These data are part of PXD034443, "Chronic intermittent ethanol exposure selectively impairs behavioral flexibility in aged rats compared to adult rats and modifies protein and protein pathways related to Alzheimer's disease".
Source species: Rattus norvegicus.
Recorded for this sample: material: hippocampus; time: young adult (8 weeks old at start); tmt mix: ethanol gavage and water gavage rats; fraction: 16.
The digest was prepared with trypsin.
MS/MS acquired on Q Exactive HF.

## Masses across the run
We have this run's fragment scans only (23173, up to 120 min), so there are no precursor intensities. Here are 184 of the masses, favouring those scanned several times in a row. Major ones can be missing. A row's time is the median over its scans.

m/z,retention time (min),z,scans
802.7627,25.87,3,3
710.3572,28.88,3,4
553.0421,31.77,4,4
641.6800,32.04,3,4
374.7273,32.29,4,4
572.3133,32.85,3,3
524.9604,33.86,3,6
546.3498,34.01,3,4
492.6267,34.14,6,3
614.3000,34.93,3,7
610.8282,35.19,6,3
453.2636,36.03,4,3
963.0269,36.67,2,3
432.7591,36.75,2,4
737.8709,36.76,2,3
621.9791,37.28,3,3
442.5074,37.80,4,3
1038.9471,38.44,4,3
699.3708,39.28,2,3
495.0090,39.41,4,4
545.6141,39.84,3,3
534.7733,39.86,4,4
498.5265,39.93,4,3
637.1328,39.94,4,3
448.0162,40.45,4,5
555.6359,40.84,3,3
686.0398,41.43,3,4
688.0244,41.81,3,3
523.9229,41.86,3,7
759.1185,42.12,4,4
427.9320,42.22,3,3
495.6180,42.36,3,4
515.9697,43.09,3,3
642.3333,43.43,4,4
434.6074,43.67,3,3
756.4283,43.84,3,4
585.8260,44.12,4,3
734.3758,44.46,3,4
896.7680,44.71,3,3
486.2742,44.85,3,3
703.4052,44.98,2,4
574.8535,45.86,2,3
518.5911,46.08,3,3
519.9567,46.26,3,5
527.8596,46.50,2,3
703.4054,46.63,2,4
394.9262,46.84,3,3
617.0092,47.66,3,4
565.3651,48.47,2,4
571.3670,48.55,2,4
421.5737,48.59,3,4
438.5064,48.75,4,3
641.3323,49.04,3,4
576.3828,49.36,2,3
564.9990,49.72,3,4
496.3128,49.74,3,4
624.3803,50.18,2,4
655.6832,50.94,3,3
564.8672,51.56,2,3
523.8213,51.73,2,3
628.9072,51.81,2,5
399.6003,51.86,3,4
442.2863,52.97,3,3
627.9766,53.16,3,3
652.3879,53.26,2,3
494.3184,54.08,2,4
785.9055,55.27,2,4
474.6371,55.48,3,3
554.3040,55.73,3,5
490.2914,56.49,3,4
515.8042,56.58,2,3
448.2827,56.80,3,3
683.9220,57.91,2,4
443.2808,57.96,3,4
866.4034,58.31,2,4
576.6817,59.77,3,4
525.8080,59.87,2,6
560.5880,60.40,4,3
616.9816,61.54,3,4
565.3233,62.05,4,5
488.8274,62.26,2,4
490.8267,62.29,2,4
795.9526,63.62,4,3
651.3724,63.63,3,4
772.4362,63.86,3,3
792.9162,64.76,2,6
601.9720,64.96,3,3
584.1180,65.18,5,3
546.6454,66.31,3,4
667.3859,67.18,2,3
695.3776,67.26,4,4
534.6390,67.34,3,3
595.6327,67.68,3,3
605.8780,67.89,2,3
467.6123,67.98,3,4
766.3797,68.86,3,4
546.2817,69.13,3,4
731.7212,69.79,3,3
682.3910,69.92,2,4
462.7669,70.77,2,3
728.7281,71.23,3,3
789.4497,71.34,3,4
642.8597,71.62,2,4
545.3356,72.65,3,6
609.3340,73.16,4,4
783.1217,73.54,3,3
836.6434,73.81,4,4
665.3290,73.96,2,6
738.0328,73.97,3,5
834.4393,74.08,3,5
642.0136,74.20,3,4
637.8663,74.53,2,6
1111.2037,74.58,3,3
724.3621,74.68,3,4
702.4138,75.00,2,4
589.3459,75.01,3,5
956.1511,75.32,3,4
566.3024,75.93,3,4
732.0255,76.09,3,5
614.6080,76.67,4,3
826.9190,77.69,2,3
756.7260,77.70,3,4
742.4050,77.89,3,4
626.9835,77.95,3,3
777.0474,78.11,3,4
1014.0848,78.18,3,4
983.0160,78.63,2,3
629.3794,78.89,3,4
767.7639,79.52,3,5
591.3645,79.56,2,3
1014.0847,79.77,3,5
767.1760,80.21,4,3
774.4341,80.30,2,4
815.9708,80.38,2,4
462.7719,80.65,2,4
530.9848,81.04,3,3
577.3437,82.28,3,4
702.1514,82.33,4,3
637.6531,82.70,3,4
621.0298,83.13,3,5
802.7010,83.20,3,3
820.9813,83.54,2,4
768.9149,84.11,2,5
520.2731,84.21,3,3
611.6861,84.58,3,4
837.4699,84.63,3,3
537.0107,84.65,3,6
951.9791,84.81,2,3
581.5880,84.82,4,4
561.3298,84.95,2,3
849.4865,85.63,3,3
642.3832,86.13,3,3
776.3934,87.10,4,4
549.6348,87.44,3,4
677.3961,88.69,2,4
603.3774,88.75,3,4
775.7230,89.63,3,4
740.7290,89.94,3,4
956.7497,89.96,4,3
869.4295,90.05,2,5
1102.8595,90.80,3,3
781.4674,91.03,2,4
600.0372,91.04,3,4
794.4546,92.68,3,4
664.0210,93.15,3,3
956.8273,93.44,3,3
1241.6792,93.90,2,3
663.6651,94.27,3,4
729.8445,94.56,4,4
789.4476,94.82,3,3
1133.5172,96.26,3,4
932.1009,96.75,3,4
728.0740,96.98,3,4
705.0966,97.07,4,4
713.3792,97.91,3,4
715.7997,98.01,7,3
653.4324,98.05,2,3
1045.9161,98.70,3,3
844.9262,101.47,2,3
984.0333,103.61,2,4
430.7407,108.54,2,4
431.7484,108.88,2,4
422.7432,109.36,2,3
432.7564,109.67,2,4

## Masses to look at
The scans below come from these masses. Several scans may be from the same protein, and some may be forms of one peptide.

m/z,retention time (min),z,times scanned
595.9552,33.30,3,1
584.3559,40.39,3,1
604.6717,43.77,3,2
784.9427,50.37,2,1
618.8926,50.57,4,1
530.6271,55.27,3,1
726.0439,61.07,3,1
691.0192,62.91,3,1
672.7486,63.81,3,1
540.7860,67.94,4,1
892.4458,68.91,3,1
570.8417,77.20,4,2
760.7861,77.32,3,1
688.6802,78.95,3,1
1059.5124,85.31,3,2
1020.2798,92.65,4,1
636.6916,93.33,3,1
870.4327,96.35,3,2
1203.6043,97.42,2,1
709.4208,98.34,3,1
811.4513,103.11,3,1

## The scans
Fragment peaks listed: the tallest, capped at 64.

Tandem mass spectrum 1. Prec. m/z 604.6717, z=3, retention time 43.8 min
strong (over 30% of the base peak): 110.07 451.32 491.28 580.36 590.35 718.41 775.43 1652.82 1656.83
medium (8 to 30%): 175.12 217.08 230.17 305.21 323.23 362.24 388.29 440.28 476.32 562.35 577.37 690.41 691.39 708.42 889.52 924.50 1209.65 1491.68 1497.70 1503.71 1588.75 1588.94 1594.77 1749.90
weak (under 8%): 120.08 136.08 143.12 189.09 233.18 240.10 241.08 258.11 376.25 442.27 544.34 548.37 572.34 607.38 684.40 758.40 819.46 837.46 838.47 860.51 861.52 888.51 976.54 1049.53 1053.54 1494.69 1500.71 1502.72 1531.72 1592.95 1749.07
Match: [TMTpro]-GEVQGLSEQEK[TMTpro] (confidence 0.99)
Peak labels:
775.43 b5+
451.32 y1+
590.35 b3+
718.41 b4+
580.36 y2+
491.28 b2+
562.35 a3+
305.21 cleaved tag
708.42 y3+
691.39 y3-NH3+
924.50 y5+
690.41 y3-H2O+
217.08 internal-SE
362.24 b1+
888.51 b6+
189.09 internal-SE-CO
572.34 b3-H2O+
240.10 internal-EQ-H2O
837.46 y4+
860.51 a6+
819.46 y4-H2O+
258.11 internal-EQ
758.40 b5-NH3+

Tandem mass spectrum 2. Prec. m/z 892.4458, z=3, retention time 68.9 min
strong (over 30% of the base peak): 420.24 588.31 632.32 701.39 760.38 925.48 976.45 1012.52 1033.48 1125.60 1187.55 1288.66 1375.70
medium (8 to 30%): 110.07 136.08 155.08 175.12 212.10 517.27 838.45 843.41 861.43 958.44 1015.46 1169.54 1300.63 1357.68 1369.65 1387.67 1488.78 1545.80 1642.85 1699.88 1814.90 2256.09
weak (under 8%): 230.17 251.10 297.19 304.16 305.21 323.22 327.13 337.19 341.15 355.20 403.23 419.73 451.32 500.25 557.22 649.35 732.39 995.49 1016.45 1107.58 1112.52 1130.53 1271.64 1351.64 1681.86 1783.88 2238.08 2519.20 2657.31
Match: [TMTpro]-DPDQTDGPGLSYLSSHIANVER (confidence 0.99)
Peak labels:
1012.52 y9+
1375.70 y12+
1033.48 b7+
420.24 b1+
1125.60 y10+
976.45 b6+
1288.66 y11+
632.32 b3+
760.38 b4+
588.31 y5+
925.48 y8+
1187.55 b9+
701.39 y6+
1642.85 y15+
838.45 y7+
1699.88 y16+
861.43 b5+
1545.80 y14+
1169.54 b9-H2O+
175.12 y1+
1488.78 y13+
110.07 immonium H
1357.68 y12-H2O+
843.41 b5-H2O+
1369.65 b11-H2O+
1015.46 b7-H2O+
136.08 immonium Y
155.08 internal-GP
212.10 internal-GPG
1300.63 b10+
1387.67 b11+
517.27 y4+
1814.90 y17+
2256.09 y21+
958.44 b6-H2O+
419.73 y7++
1130.53 b8+
1271.64 y11-NH3+
1681.86 y16-H2O+
1107.58 y10-H2O+
2238.08 y21-H2O+
304.16 y2+
557.22 internal-PDQTD
732.39 a4+
403.23 y3+
341.15 internal-PDQ
251.10 internal-SY
327.13 internal-DGPG
995.49 y9-NH3+
1112.52 b8-H2O+
305.21 cleaved tag
1016.45 b7-NH3+
355.20 internal-PGLS
500.25 y4-NH3+

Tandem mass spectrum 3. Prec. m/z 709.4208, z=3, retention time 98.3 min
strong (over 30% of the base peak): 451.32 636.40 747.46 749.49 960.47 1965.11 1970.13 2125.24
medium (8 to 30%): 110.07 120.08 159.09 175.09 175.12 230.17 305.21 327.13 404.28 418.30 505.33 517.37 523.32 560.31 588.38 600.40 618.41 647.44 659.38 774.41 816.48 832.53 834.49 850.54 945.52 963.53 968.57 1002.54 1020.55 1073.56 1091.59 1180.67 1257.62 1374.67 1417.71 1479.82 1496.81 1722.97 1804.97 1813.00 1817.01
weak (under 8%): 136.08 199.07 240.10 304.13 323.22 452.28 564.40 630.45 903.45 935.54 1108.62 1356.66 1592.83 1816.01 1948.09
Match: [TMTpro]-VLIWNLDIGEPVK[TMTpro] plus a sodium ion in place of a proton (+21.982 Da), site not determined (confidence 0.35)
Peak labels:
451.32 y1+
305.21 cleaved tag
968.57 y6+
404.28 b1+
647.44 y3+
1722.97 y12+
1479.82 b10+
1496.81 y10+
159.09 immonium W
517.37 b2+
630.45 b3+

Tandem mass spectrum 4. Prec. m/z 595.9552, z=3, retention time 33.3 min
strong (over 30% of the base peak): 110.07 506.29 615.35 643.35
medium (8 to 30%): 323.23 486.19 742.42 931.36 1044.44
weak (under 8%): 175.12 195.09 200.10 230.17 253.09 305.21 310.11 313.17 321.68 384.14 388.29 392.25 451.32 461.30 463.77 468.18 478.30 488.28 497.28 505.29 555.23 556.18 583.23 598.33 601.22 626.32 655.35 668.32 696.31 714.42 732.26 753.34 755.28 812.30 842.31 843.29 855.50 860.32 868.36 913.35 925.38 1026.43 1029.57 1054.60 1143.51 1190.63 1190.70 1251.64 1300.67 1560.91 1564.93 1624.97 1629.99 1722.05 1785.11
Match: [TMTpro]-SNHVLAQMDHGDGT (confidence 0.99)
Peak labels:
110.07 immonium H
643.35 b3+
506.29 b2+
615.35 a3+
742.42 b4+
1044.44 y10+
486.19 y5+
931.36 y9+
855.50 b5+
714.42 a4+
601.22 y6+
626.32 b3-NH3+
732.26 y7+
392.25 b1+
843.29 y8-NH3+
478.30 a2+
305.21 cleaved tag
488.28 b2-H2O+
1026.43 y10-H2O+
253.09 internal-DH
913.35 y9-H2O+
1143.51 y11+
310.11 internal-DHG
463.77 b6++
195.09 internal-HG
1300.67 b9+
860.32 y8+
1054.60 b7+
842.31 y8-H2O+
313.17 b3-H2O++
384.14 internal-MDH
200.10 internal-AQ
468.18 y5-H2O+

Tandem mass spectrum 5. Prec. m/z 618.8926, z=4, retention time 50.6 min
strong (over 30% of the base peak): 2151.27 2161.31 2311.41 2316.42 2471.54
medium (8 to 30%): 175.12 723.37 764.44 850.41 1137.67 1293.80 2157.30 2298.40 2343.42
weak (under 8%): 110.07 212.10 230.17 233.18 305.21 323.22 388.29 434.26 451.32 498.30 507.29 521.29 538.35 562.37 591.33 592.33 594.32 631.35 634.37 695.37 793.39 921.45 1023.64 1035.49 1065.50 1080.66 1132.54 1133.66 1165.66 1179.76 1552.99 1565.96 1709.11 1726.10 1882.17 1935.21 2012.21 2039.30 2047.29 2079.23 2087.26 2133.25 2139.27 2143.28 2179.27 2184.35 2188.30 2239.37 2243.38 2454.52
Match: [TMTpro]-ESLIK[TMTpro]PK[TMTpro]PELHLR (confidence 0.99)
Peak labels:
1293.80 y8+
764.44 y6+
175.12 y1+
1179.76 b5+
110.07 immonium H
538.35 y4+
305.21 cleaved tag
1726.10 y9+
2039.30 y12+
634.37 b3+
1935.21 b9+
1709.11 b7+
434.26 b1+
521.29 b2+

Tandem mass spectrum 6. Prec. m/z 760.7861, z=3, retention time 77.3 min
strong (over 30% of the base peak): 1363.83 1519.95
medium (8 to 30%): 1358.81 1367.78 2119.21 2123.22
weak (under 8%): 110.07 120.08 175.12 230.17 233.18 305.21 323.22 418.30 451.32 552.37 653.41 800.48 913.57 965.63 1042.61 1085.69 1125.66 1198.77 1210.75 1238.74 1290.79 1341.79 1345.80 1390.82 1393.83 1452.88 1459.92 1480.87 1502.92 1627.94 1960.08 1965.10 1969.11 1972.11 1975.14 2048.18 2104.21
Match: [TMTpro]-LK[TMTpro]DC[Carbamidomethyl]IELFTTK[TMTpro] (confidence 0.99)
Peak labels:
1367.78 b6+
1480.87 b7+
800.48 y4+
653.41 y3+
451.32 y1+
965.63 b3+
418.30 b1+
1125.66 b4+
1627.94 b8+
552.37 y2+
1238.74 b5+
913.57 y5+
1042.61 y6+
305.21 cleaved tag
1210.75 a5+
120.08 immonium F
1452.88 a7+

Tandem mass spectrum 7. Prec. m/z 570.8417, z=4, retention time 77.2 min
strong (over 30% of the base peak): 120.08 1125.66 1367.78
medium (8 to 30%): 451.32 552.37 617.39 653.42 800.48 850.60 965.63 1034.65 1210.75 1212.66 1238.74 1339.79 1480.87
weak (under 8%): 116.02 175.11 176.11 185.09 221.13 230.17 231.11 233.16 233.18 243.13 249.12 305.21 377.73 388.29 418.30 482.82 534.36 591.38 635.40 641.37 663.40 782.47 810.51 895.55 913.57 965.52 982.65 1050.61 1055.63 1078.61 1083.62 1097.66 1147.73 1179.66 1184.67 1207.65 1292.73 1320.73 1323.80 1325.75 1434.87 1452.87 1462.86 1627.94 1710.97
Same neutral mass as scan 6, at another charge and at about the same time. The peaks in common include that scan's b6+, b7+, b8+, y1+, y2+, y3+, y4+ and y5+.
Match: [TMTpro]-LK[TMTpro]DC[Carbamidomethyl]IELFTTK[TMTpro] (confidence 0.99)
Peak labels:
1367.78 b6+
1125.66 b4+
120.08 immonium F
1238.74 b5+
1480.87 b7+
552.37 y2+
965.63 b3+
451.32 y1+
653.42 y3+
1210.75 a5+
1339.79 a6+
850.60 b2+
800.48 y4+
1097.66 a4+
782.47 y4-H2O+
1452.87 a7+
305.21 cleaved tag
418.30 b1+
1627.94 b8+
635.40 y3-H2O+
895.55 y5-H2O+
221.13 internal-FT-CO
913.57 y5+
249.12 internal-FT
1710.97 b9-H2O+
243.13 internal-IE
231.11 internal-FT-H2O
534.36 y2-H2O+
1462.86 b7-H2O+

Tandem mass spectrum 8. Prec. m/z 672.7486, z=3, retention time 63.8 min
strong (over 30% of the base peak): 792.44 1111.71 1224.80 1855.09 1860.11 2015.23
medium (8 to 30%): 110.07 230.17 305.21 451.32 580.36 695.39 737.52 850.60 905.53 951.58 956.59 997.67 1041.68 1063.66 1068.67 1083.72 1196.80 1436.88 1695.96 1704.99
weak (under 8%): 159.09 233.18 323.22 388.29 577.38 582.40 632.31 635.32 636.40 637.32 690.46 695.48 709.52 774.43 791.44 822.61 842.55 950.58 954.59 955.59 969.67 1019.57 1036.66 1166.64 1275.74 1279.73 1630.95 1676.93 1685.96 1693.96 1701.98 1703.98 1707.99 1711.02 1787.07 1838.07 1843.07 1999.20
Match: [TMTpro]-K[TMTpro]IFNIPDEK[TMTpro] (confidence 0.99)
Peak labels:
1111.71 b4+
792.44 y4+
1224.80 b5+
1196.80 a5+
580.36 y2+
737.52 b1+
997.67 b3+
850.60 b2+
1083.72 a4+
451.32 y1+
695.39 y3+
305.21 cleaved tag
1436.88 b7+
905.53 y5+
1166.64 y7+
1279.73 y8+
1019.57 y6+
822.61 a2+
969.67 a3+
709.52 a1+
774.43 y4-H2O+

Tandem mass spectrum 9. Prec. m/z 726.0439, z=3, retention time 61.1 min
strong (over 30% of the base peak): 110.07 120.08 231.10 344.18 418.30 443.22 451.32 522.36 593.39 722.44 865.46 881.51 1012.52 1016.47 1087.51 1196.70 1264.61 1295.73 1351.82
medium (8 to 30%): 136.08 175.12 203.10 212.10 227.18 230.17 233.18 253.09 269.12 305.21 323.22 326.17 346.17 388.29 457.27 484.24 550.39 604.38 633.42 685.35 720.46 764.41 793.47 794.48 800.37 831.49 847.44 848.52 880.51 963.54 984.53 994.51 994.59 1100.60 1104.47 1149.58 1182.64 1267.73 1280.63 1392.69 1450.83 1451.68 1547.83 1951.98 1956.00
Match: [TMTpro]-LWC[Carbamidomethyl]TFHDQSM[Oxidation]VK[TMTpro] (confidence 0.99)
Peak labels:
451.32 y1+
110.07 immonium H
1264.61 b7+
1012.52 b5+
865.46 b4+
418.30 b1+
120.08 immonium F
720.46 y4-CH4SO+
305.21 cleaved tag
604.38 b2+
764.41 b3+
984.53 a5+
963.54 y6-CH4SO+
550.39 y2+
633.42 y3-CH4SO+
1100.60 y7-CH4SO+
847.44 b4-H2O+
1149.58 b6+
848.52 y5-CH4SO+
994.51 b5-H2O+

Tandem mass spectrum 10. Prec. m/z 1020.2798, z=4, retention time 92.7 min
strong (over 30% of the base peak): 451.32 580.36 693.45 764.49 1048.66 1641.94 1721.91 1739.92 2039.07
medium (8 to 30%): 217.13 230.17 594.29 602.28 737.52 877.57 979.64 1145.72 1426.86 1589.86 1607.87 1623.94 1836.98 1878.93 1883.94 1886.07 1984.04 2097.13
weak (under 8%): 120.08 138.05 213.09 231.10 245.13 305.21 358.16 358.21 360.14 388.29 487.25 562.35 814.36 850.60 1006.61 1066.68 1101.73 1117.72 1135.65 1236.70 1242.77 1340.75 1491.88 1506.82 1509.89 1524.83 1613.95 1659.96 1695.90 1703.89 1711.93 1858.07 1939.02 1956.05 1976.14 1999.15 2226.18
Match: [TMTpro]-K[TMTpro]LES[Phospho]PPPSTNPFLEDETAAETEELALEK[TMTpro] (confidence 0.80); or [TMTpro]-K[TMTpro]LESPPPS[Phospho]TNPFLEDETAAETEELALEK[TMTpro] (confidence 0.05)
Peak labels (top candidate):
1739.92 b10+
1048.66 b4-H3PO4+
1641.94 b10-H3PO4+
451.32 y1+
580.36 y2+
693.45 y3+
764.49 y4+
1721.91 b10-H2O+
1984.04 b12+
1145.72 b5-H3PO4+
1886.07 b12-H3PO4+
2097.13 b13+
1607.87 b9-H2O+
979.64 b3+
737.52 b1+
877.57 y5+
1836.98 b11+
594.29 internal-PPPSTN
217.13 internal-PF-CO
1426.86 b8-H3PO4+
602.28 internal-PFLED
2226.18 b14+
305.21 cleaved tag
245.13 internal-PF
1956.05 a12+
1006.61 y6+
1999.15 b13-H3PO4+
1524.83 b8+
231.10 internal-ET
1506.82 b8-H2O+
562.35 y2-H2O+
1242.77 b6-H3PO4+
358.21 internal-PFL
1236.70 y8+
213.09 internal-ET-H2O
487.25 internal-PFLE
850.60 b2+
1711.93 a10+
120.08 immonium F
360.14 internal-ETE
1340.75 b6+
1135.65 y7+

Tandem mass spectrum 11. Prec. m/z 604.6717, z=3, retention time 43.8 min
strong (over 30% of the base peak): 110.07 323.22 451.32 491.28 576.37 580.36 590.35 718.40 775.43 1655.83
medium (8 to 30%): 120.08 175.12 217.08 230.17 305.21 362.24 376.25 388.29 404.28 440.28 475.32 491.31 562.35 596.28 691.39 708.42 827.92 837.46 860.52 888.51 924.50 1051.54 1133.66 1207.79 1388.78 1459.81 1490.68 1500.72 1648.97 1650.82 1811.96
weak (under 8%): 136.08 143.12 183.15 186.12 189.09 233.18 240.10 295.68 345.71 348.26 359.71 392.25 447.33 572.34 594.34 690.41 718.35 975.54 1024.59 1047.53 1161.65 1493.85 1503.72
Same precursor as scan 1 and at about the same time. Recurring here: that scan's b4+, b5+, b6+, y1+, y2+, y3+, y4+ and y5+.
Match: [TMTpro]-GEVQGLSEQEK[TMTpro] (confidence 0.99)
Peak labels:
775.43 b5+
451.32 y1+
491.28 b2+
580.36 y2+
590.35 b3+
718.40 b4+
305.21 cleaved tag
708.42 y3+
888.51 b6+
691.39 y3-NH3+
924.50 y5+
562.35 a3+
362.24 b1+
217.08 internal-SE
860.52 a6+
837.46 y4+
975.54 b7+
189.09 internal-SE-CO
345.71 y3-H2O++
690.41 y3-H2O+
572.34 b3-H2O+

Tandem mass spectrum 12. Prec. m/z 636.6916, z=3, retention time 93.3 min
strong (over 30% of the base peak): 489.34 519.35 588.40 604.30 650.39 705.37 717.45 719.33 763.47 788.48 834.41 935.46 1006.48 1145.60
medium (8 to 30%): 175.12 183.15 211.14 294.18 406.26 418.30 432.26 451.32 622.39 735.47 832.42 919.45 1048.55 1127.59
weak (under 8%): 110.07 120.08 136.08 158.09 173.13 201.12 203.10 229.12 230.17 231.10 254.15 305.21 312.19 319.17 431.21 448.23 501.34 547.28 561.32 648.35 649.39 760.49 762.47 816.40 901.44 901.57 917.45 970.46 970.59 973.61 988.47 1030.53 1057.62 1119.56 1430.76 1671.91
Match: [TMTpro]-TLMLPLTEGSLC[Carbamidomethyl]LR (confidence 0.99)
Peak labels:
650.39 b3+
763.47 b4+
935.46 y8+
705.37 y6+
519.35 b2+
1145.60 y10+
834.41 y7+
183.15 internal-LP-CO
1048.55 y9+
622.39 a3+
1127.59 y10-H2O+
175.12 y1+
294.18 internal-PLT-H2O
406.26 b1+
211.14 internal-LP
735.47 a4+
648.35 y5+
448.23 y3+
312.19 internal-PLT
173.13 internal-SL-CO
917.45 y8-H2O+
561.32 y4+
201.12 internal-SL
816.40 y7-H2O+
305.21 cleaved tag
1030.53 y9-H2O+
203.10 internal-TE-CO
431.21 y3-NH3+
158.09 y1-NH3+
973.61 b6+
231.10 internal-TE
501.34 b2-H2O+

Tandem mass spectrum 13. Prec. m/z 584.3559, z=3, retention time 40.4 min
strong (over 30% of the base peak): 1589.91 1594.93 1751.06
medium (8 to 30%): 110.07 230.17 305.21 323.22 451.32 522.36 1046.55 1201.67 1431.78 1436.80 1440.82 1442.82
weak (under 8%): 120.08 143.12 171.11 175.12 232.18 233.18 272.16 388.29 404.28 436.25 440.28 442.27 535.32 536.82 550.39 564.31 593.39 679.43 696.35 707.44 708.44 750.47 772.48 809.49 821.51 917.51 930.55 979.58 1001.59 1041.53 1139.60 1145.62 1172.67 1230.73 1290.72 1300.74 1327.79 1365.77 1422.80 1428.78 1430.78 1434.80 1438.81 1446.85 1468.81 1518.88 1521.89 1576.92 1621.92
Match: none found

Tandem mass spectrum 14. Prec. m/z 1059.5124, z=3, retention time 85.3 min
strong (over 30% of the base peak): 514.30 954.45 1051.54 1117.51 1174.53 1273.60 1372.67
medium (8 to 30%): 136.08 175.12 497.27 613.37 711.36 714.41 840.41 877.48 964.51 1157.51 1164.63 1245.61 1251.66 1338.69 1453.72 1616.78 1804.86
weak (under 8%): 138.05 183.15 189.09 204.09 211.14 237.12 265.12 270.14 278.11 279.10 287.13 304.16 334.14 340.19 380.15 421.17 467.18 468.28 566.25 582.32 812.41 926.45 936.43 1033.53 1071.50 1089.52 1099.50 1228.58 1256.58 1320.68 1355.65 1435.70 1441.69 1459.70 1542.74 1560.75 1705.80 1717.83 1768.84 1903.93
Match: [TMTpro]-YNEENYGVVSTYDSSLSSYTVPLER (confidence 0.99)
Peak labels:
514.30 y4+
1174.53 b7+
1273.60 b8+
954.45 b5+
1117.51 b6+
1372.67 b9+
1051.54 y9+
136.08 immonium Y
840.41 b4+
964.51 y8+
1453.72 y13+
1338.69 y12+
714.41 y6+
1164.63 y10+
711.36 b3+
877.48 y7+
175.12 y1+
1157.51 b7-NH3+
1251.66 y11+
613.37 y5+
1616.78 y14+
1804.86 y16+
1245.61 a8+
497.27 y4-NH3+
1459.70 b10+
1089.52 a6+
468.28 b1+
936.43 b5-H2O+
582.32 b2+
1256.58 b8-NH3+
1099.50 b6-H2O+
1542.74 b11-H2O+
1717.83 y15+
467.18 internal-STYD
1441.69 b10-H2O+
1355.65 b9-NH3+
1903.93 y17+
380.15 internal-TYD
1435.70 y13-H2O+
279.10 internal-YD
1705.80 b12-H2O+
278.11 internal-NY
926.45 a5+
237.12 internal-TY-CO
1560.75 b11+
1033.53 y9-H2O+
1320.68 y12-H2O+
287.13 y2-NH3+
265.12 internal-TY
189.09 internal-ST
812.41 a4+
211.14 internal-PL
183.15 internal-PL-CO
340.19 internal-PLE
304.16 y2+

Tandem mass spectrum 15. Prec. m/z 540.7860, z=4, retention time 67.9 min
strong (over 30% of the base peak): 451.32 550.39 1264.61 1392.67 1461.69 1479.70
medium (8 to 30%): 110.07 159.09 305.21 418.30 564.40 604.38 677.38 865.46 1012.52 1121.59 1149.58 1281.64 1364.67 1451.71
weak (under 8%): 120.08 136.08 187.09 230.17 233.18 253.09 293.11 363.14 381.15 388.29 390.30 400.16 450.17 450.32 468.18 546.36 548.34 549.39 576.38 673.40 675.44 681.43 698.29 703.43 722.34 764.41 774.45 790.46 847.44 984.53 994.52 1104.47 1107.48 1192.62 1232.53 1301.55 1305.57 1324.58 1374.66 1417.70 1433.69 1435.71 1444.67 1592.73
Compared with scan 9, the neutral mass is about 15.99 Da lighter. Recurring here: scan 9's b2+, b3+, b4+, b5+, b6+, b7+, y1+ and y2+.
Match: [TMTpro]-LWC[Carbamidomethyl]TFHDQSMVK[TMTpro] (confidence 0.99)
Peak labels:
451.32 y1+
1461.69 b9-H2O+
1264.61 b7+
550.39 y2+
1392.67 b8+
1479.70 b9+
1012.52 b5+
110.07 immonium H
418.30 b1+
1451.71 a9+
1149.58 b6+
865.46 b4+
1364.67 a8+
604.38 b2+
159.09 immonium W
305.21 cleaved tag
1121.59 a6+
764.41 b3+
120.08 immonium F
253.09 internal-HD
984.53 a5+
994.52 b5-H2O+
847.44 b4-H2O+
1592.73 b10-H2O+
1374.66 b8-H2O+
390.30 a1+
681.43 y3+
381.15 internal-HDQ
576.38 a2+
468.18 internal-HDQS
400.16 internal-FHD

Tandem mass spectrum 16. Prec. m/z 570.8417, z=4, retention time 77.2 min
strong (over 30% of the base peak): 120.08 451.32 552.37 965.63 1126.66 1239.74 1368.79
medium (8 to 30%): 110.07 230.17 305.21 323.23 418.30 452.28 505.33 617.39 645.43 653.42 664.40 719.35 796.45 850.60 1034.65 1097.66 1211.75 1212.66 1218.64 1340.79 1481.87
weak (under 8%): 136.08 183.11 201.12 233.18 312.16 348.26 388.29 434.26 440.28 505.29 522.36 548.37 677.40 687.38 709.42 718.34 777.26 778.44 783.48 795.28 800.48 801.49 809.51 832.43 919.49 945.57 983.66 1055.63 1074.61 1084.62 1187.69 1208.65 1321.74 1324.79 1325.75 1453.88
Same precursor as scan 7 and at about the same time. Recurring here: that scan's b1+, b2+, b3+, y1+, y2+, y3+ and y4+.
Match: [TMTpro]-LK[TMTpro]DC[Carbamidomethyl]IELFTTK[TMTpro] (confidence 0.99)
Peak labels:
120.08 immonium F
451.32 y1+
965.63 b3+
552.37 y2+
653.42 y3+
305.21 cleaved tag
850.60 b2+
418.30 b1+
800.48 y4+

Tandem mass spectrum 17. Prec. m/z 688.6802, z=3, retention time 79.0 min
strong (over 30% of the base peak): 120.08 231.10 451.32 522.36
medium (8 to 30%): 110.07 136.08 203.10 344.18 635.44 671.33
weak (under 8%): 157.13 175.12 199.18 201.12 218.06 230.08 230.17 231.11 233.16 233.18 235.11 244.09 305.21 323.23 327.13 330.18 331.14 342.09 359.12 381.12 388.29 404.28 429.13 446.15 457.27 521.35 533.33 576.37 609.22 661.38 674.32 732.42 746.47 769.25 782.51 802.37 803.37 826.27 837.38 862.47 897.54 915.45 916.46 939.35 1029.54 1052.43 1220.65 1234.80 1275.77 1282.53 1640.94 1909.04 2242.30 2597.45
Match: TELLGC[Carbamidomethyl]YSDQDFLAK[TMTpro] (confidence 0.99)
Peak labels:
522.36 y2+
120.08 immonium F
451.32 y1+
231.10 b2+
635.44 y3+
344.18 b3+
136.08 immonium Y
203.10 a2+
782.51 y4+
305.21 cleaved tag
244.09 internal-DQ
446.15 internal-SDQD
1282.53 b11+
674.32 b6+
218.06 internal-GC[Carbamidomethyl]
331.14 internal-LGC[Carbamidomethyl]
897.54 y5+
359.12 internal-DQD
837.38 b7+
457.27 b4+
381.12 internal-GC[Carbamidomethyl]Y

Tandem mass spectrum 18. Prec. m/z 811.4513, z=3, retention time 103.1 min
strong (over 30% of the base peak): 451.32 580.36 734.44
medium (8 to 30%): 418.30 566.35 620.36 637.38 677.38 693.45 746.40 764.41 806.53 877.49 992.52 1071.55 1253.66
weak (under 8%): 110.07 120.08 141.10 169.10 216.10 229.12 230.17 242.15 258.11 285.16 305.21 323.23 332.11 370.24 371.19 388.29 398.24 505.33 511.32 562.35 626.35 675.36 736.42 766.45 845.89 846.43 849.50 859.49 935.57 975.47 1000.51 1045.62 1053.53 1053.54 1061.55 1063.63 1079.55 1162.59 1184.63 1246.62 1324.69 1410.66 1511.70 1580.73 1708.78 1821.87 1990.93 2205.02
Match: IGNILDLC[Carbamidomethyl]TALSALSGVPADK[TMTpro] (confidence 0.99)
Peak labels:
734.44 y4+
451.32 y1+
637.38 y3+
566.35 y2+
1071.55 b10+
620.36 y3-NH3+
1253.66 b12-H2O+
285.16 b3+
305.21 cleaved tag
398.24 b4+
1184.63 b11+
1053.54 b10-H2O+
511.32 b5+
370.24 a4+
1324.69 b13-H2O+
626.35 b6+
1000.51 b9+

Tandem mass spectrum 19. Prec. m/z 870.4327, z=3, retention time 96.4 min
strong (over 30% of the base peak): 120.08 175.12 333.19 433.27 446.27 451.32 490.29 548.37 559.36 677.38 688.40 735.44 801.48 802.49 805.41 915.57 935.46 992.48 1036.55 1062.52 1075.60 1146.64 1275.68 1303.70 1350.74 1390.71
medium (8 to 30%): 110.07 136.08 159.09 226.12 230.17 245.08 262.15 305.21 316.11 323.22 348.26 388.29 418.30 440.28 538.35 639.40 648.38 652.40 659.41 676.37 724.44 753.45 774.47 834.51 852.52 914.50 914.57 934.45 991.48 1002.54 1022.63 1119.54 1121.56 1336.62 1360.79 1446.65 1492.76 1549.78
Match: [TMTpro]-QGWEEGAGTDEAC[Carbamidomethyl]LIEILASR (confidence 0.99)
Peak labels:
805.41 b4+
688.40 y6+
1062.52 b7+
559.36 y5+
446.27 y4+
433.27 b1+
333.19 y3+
801.48 y7+
175.12 y1+
490.29 b2+
648.38 a3+
305.21 cleaved tag
262.15 y2+
934.45 b5+
159.09 immonium W
1446.65 b11-H2O+
991.48 b6+
914.57 y8+
1119.54 b8+
676.37 b3+
316.11 internal-EEG

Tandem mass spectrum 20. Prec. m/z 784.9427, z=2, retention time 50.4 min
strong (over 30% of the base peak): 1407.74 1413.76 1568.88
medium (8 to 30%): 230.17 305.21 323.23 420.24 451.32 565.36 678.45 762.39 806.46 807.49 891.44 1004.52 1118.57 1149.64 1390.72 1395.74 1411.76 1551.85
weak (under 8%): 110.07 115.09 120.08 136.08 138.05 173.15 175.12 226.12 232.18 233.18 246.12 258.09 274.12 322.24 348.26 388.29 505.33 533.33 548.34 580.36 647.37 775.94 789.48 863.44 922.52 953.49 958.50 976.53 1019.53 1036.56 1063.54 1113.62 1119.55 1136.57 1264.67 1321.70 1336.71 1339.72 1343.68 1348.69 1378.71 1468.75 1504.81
Match: [TMTpro]-DLNDEINK[TMTpro] (confidence 0.99)
Peak labels:
1568.88 parent+
891.44 b5+
762.39 b4+
451.32 y1+
420.24 b1+
565.36 y2+
1004.52 b6+
807.49 y4+
305.21 cleaved tag
1149.64 y7+
1118.57 b7+
678.45 y3+
533.33 b2+
1036.56 y6+
647.37 b3+
922.52 y5+
863.44 a5+
775.94 parent-H2O++
976.53 a6+
789.48 y4-H2O+
548.34 y2-NH3+
505.33 a2+
1019.53 y6-NH3+

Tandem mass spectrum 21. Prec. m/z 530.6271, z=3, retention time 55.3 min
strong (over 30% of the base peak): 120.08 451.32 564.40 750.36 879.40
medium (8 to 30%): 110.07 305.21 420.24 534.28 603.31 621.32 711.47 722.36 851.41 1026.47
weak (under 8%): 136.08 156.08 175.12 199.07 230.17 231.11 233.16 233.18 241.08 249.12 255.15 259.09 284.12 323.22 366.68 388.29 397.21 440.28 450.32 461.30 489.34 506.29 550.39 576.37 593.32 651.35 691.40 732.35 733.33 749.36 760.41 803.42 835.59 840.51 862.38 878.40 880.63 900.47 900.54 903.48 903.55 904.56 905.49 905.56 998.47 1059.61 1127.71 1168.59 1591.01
Match: [TMTpro]-DNSEEFLK[TMTpro] (confidence 0.99)
Peak labels:
451.32 y1+
120.08 immonium F
879.40 b5+
564.40 y2+
750.36 b4+
621.32 b3+
603.31 b3-H2O+
534.28 b2+
711.47 y3+
851.41 a5+
420.24 b1+
1026.47 b6+
305.21 cleaved tag
722.36 a4+
593.32 a3+
998.47 a6+
840.51 y4+
241.08 internal-EE-H2O
733.33 b4-NH3+
259.09 internal-EE
732.35 b4-H2O+
862.38 b5-NH3+
506.29 a2+

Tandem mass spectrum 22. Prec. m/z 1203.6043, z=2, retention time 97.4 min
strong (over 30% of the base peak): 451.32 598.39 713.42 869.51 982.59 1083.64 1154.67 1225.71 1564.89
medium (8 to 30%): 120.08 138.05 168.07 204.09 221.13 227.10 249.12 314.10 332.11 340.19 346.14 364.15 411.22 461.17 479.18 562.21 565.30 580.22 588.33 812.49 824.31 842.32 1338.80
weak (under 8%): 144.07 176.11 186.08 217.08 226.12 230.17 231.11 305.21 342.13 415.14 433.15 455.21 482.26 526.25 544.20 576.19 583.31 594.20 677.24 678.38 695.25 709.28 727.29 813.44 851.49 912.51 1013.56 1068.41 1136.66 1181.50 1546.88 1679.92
Match: FTDDTFDPELAATIGVDFK[TMTpro] (confidence 0.99)
Peak labels:
869.51 y5+
598.39 y2+
713.42 y3+
1154.67 y8+
1083.64 y7+
1564.89 y12+
982.59 y6+
1225.71 y9+
451.32 y1+
120.08 immonium F
479.18 b4+
340.19 internal-PEL
332.11 internal-TDD
580.22 b5+
812.49 y4+
842.32 b7+
227.10 internal-PE
364.15 b3+
1338.80 y10+
562.21 b5-H2O+
249.12 b2+
346.14 b3-H2O+
221.13 a2+
824.31 b7-H2O+
411.22 internal-PELA
461.17 b4-H2O+
314.10 internal-TDD-H2O
1546.88 y12-H2O+
217.08 internal-TD
709.28 b6-H2O+
433.15 internal-TDDT
342.13 internal-DPE
482.26 internal-PELAA
305.21 cleaved tag
1679.92 y13+
1068.41 b9+
583.31 internal-PELAAT
455.21 internal-DPEL
231.11 b2-H2O+
1181.50 b10+
727.29 b6+
851.49 y5-H2O+
1136.66 y8-H2O+

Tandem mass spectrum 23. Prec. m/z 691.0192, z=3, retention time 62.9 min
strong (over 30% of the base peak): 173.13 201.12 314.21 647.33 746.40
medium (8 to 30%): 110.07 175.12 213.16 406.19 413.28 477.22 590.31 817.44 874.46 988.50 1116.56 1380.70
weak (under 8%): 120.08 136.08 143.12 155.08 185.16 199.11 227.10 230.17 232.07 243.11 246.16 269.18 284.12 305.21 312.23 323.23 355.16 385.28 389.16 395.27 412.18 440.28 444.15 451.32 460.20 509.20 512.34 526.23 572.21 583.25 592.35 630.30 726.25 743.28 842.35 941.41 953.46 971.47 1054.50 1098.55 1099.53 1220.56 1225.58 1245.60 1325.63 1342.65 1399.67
Match: TVLVVC[Carbamidomethyl]GPEQNGAVGLAC[Carbamidomethyl]AR (confidence 0.99)
Peak labels:
647.33 y6+
746.40 y7+
173.13 a2+
201.12 b2+
314.21 b3+
874.46 y9+
477.22 y4+
988.50 y10+
413.28 b4+
817.44 y8+
590.31 y5+
175.12 y1+
213.16 internal-VL
406.19 y3+
1116.56 y11+
185.16 internal-VL-CO
227.10 internal-PE
1399.67 y14+
355.16 internal-PEQ
1099.53 y11-NH3+
389.16 y3-NH3+
444.15 internal-C[Carbamidomethyl]GPE
526.23 internal-PEQNG
1342.65 y13+
385.28 a4+
512.34 b5+
284.12 internal-GPE
312.23 internal-VLV
971.47 y10-NH3+
155.08 internal-GP
243.11 internal-QN
630.30 y6-NH3+
395.27 b4-H2O+
412.18 internal-GPEQ
246.16 y2+
1245.60 y12+
232.07 internal-AC[Carbamidomethyl]
199.11 internal-PE-CO
460.20 y4-NH3+

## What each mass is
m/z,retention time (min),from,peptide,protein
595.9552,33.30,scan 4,[TMTpro]-SNHVLAQMDHGDGT,Rasgrp1
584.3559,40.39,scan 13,no label,-
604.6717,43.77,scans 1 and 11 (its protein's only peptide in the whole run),[TMTpro]-GEVQGLSEQEK[TMTpro],Rundc1 (rests on one peptide)
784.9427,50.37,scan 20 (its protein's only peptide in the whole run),[TMTpro]-DLNDEINK[TMTpro],Isy1 (rests on one peptide)
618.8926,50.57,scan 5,[TMTpro]-ESLIK[TMTpro]PK[TMTpro]PELHLR,Rasgrp1
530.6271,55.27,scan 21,[TMTpro]-DNSEEFLK[TMTpro],Atxn2
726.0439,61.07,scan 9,[TMTpro]-LWC[Carbamidomethyl]TFHDQSM[Oxidation]VK[TMTpro],Akr1b1
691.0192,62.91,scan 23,TVLVVC[Carbamidomethyl]GPEQNGAVGLAC[Carbamidomethyl]AR,Yjefn3
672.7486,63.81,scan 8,[TMTpro]-K[TMTpro]IFNIPDEK[TMTpro],Usp15
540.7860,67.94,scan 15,[TMTpro]-LWC[Carbamidomethyl]TFHDQSMVK[TMTpro],Akr1b1
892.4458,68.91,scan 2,[TMTpro]-DPDQTDGPGLSYLSSHIANVER,Gsn
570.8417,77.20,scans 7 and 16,[TMTpro]-LK[TMTpro]DC[Carbamidomethyl]IELFTTK[TMTpro],Usp15
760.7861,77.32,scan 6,[TMTpro]-LK[TMTpro]DC[Carbamidomethyl]IELFTTK[TMTpro],Usp15
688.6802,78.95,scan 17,TELLGC[Carbamidomethyl]YSDQDFLAK[TMTpro],Miga2
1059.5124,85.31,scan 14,[TMTpro]-YNEENYGVVSTYDSSLSSYTVPLER,Atxn2
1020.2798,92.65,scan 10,[TMTpro]-K[TMTpro]LES[Phospho]PPPSTNPFLEDETAAETEELALEK[TMTpro] (site uncertain),Vps53
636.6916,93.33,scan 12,[TMTpro]-TLMLPLTEGSLC[Carbamidomethyl]LR,Miga2
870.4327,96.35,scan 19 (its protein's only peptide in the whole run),[TMTpro]-QGWEEGAGTDEAC[Carbamidomethyl]LIEILASR,Anxa11 (rests on one peptide)
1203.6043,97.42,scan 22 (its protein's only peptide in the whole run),FTDDTFDPELAATIGVDFK[TMTpro],Rab18 (rests on one peptide)
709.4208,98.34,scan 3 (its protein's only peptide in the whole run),[TMTpro]-VLIWNLDIGEPVK[TMTpro] + a sodium ion in place of a proton (+21.982 Da) (site open) (only a guess),"Coro2b, if the peptide is right (rests on one peptide)"
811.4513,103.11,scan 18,IGNILDLC[Carbamidomethyl]TALSALSGVPADK[TMTpro],Usp15

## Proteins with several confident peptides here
- Scans 4 and 5: 2 peptides of RAS guanyl-releasing protein 1 (Rasgrp1, Q9R1K8). These scans cover residues 730-742 and 782-795 of its 795 residues.
- Scans 6, 7, 8, 16 and 18: 3 peptides of Ubiquitin carboxyl-terminal hydrolase 15 (Usp15, Q9R085). These scans cover residues 167-175, 470-490 and 759-769 of its 952 residues.
- Scans 12 and 17: 2 peptides of Mitoguardin 2 (Miga2, A6JTY1). These scans cover residues 267-280 and 338-352 of its 593 residues.
- Scans 14 and 21: 2 peptides of Ataxin 2 (Atxn2, A0A8I6GHJ9). These scans cover residues 505-537 of its 1387 residues.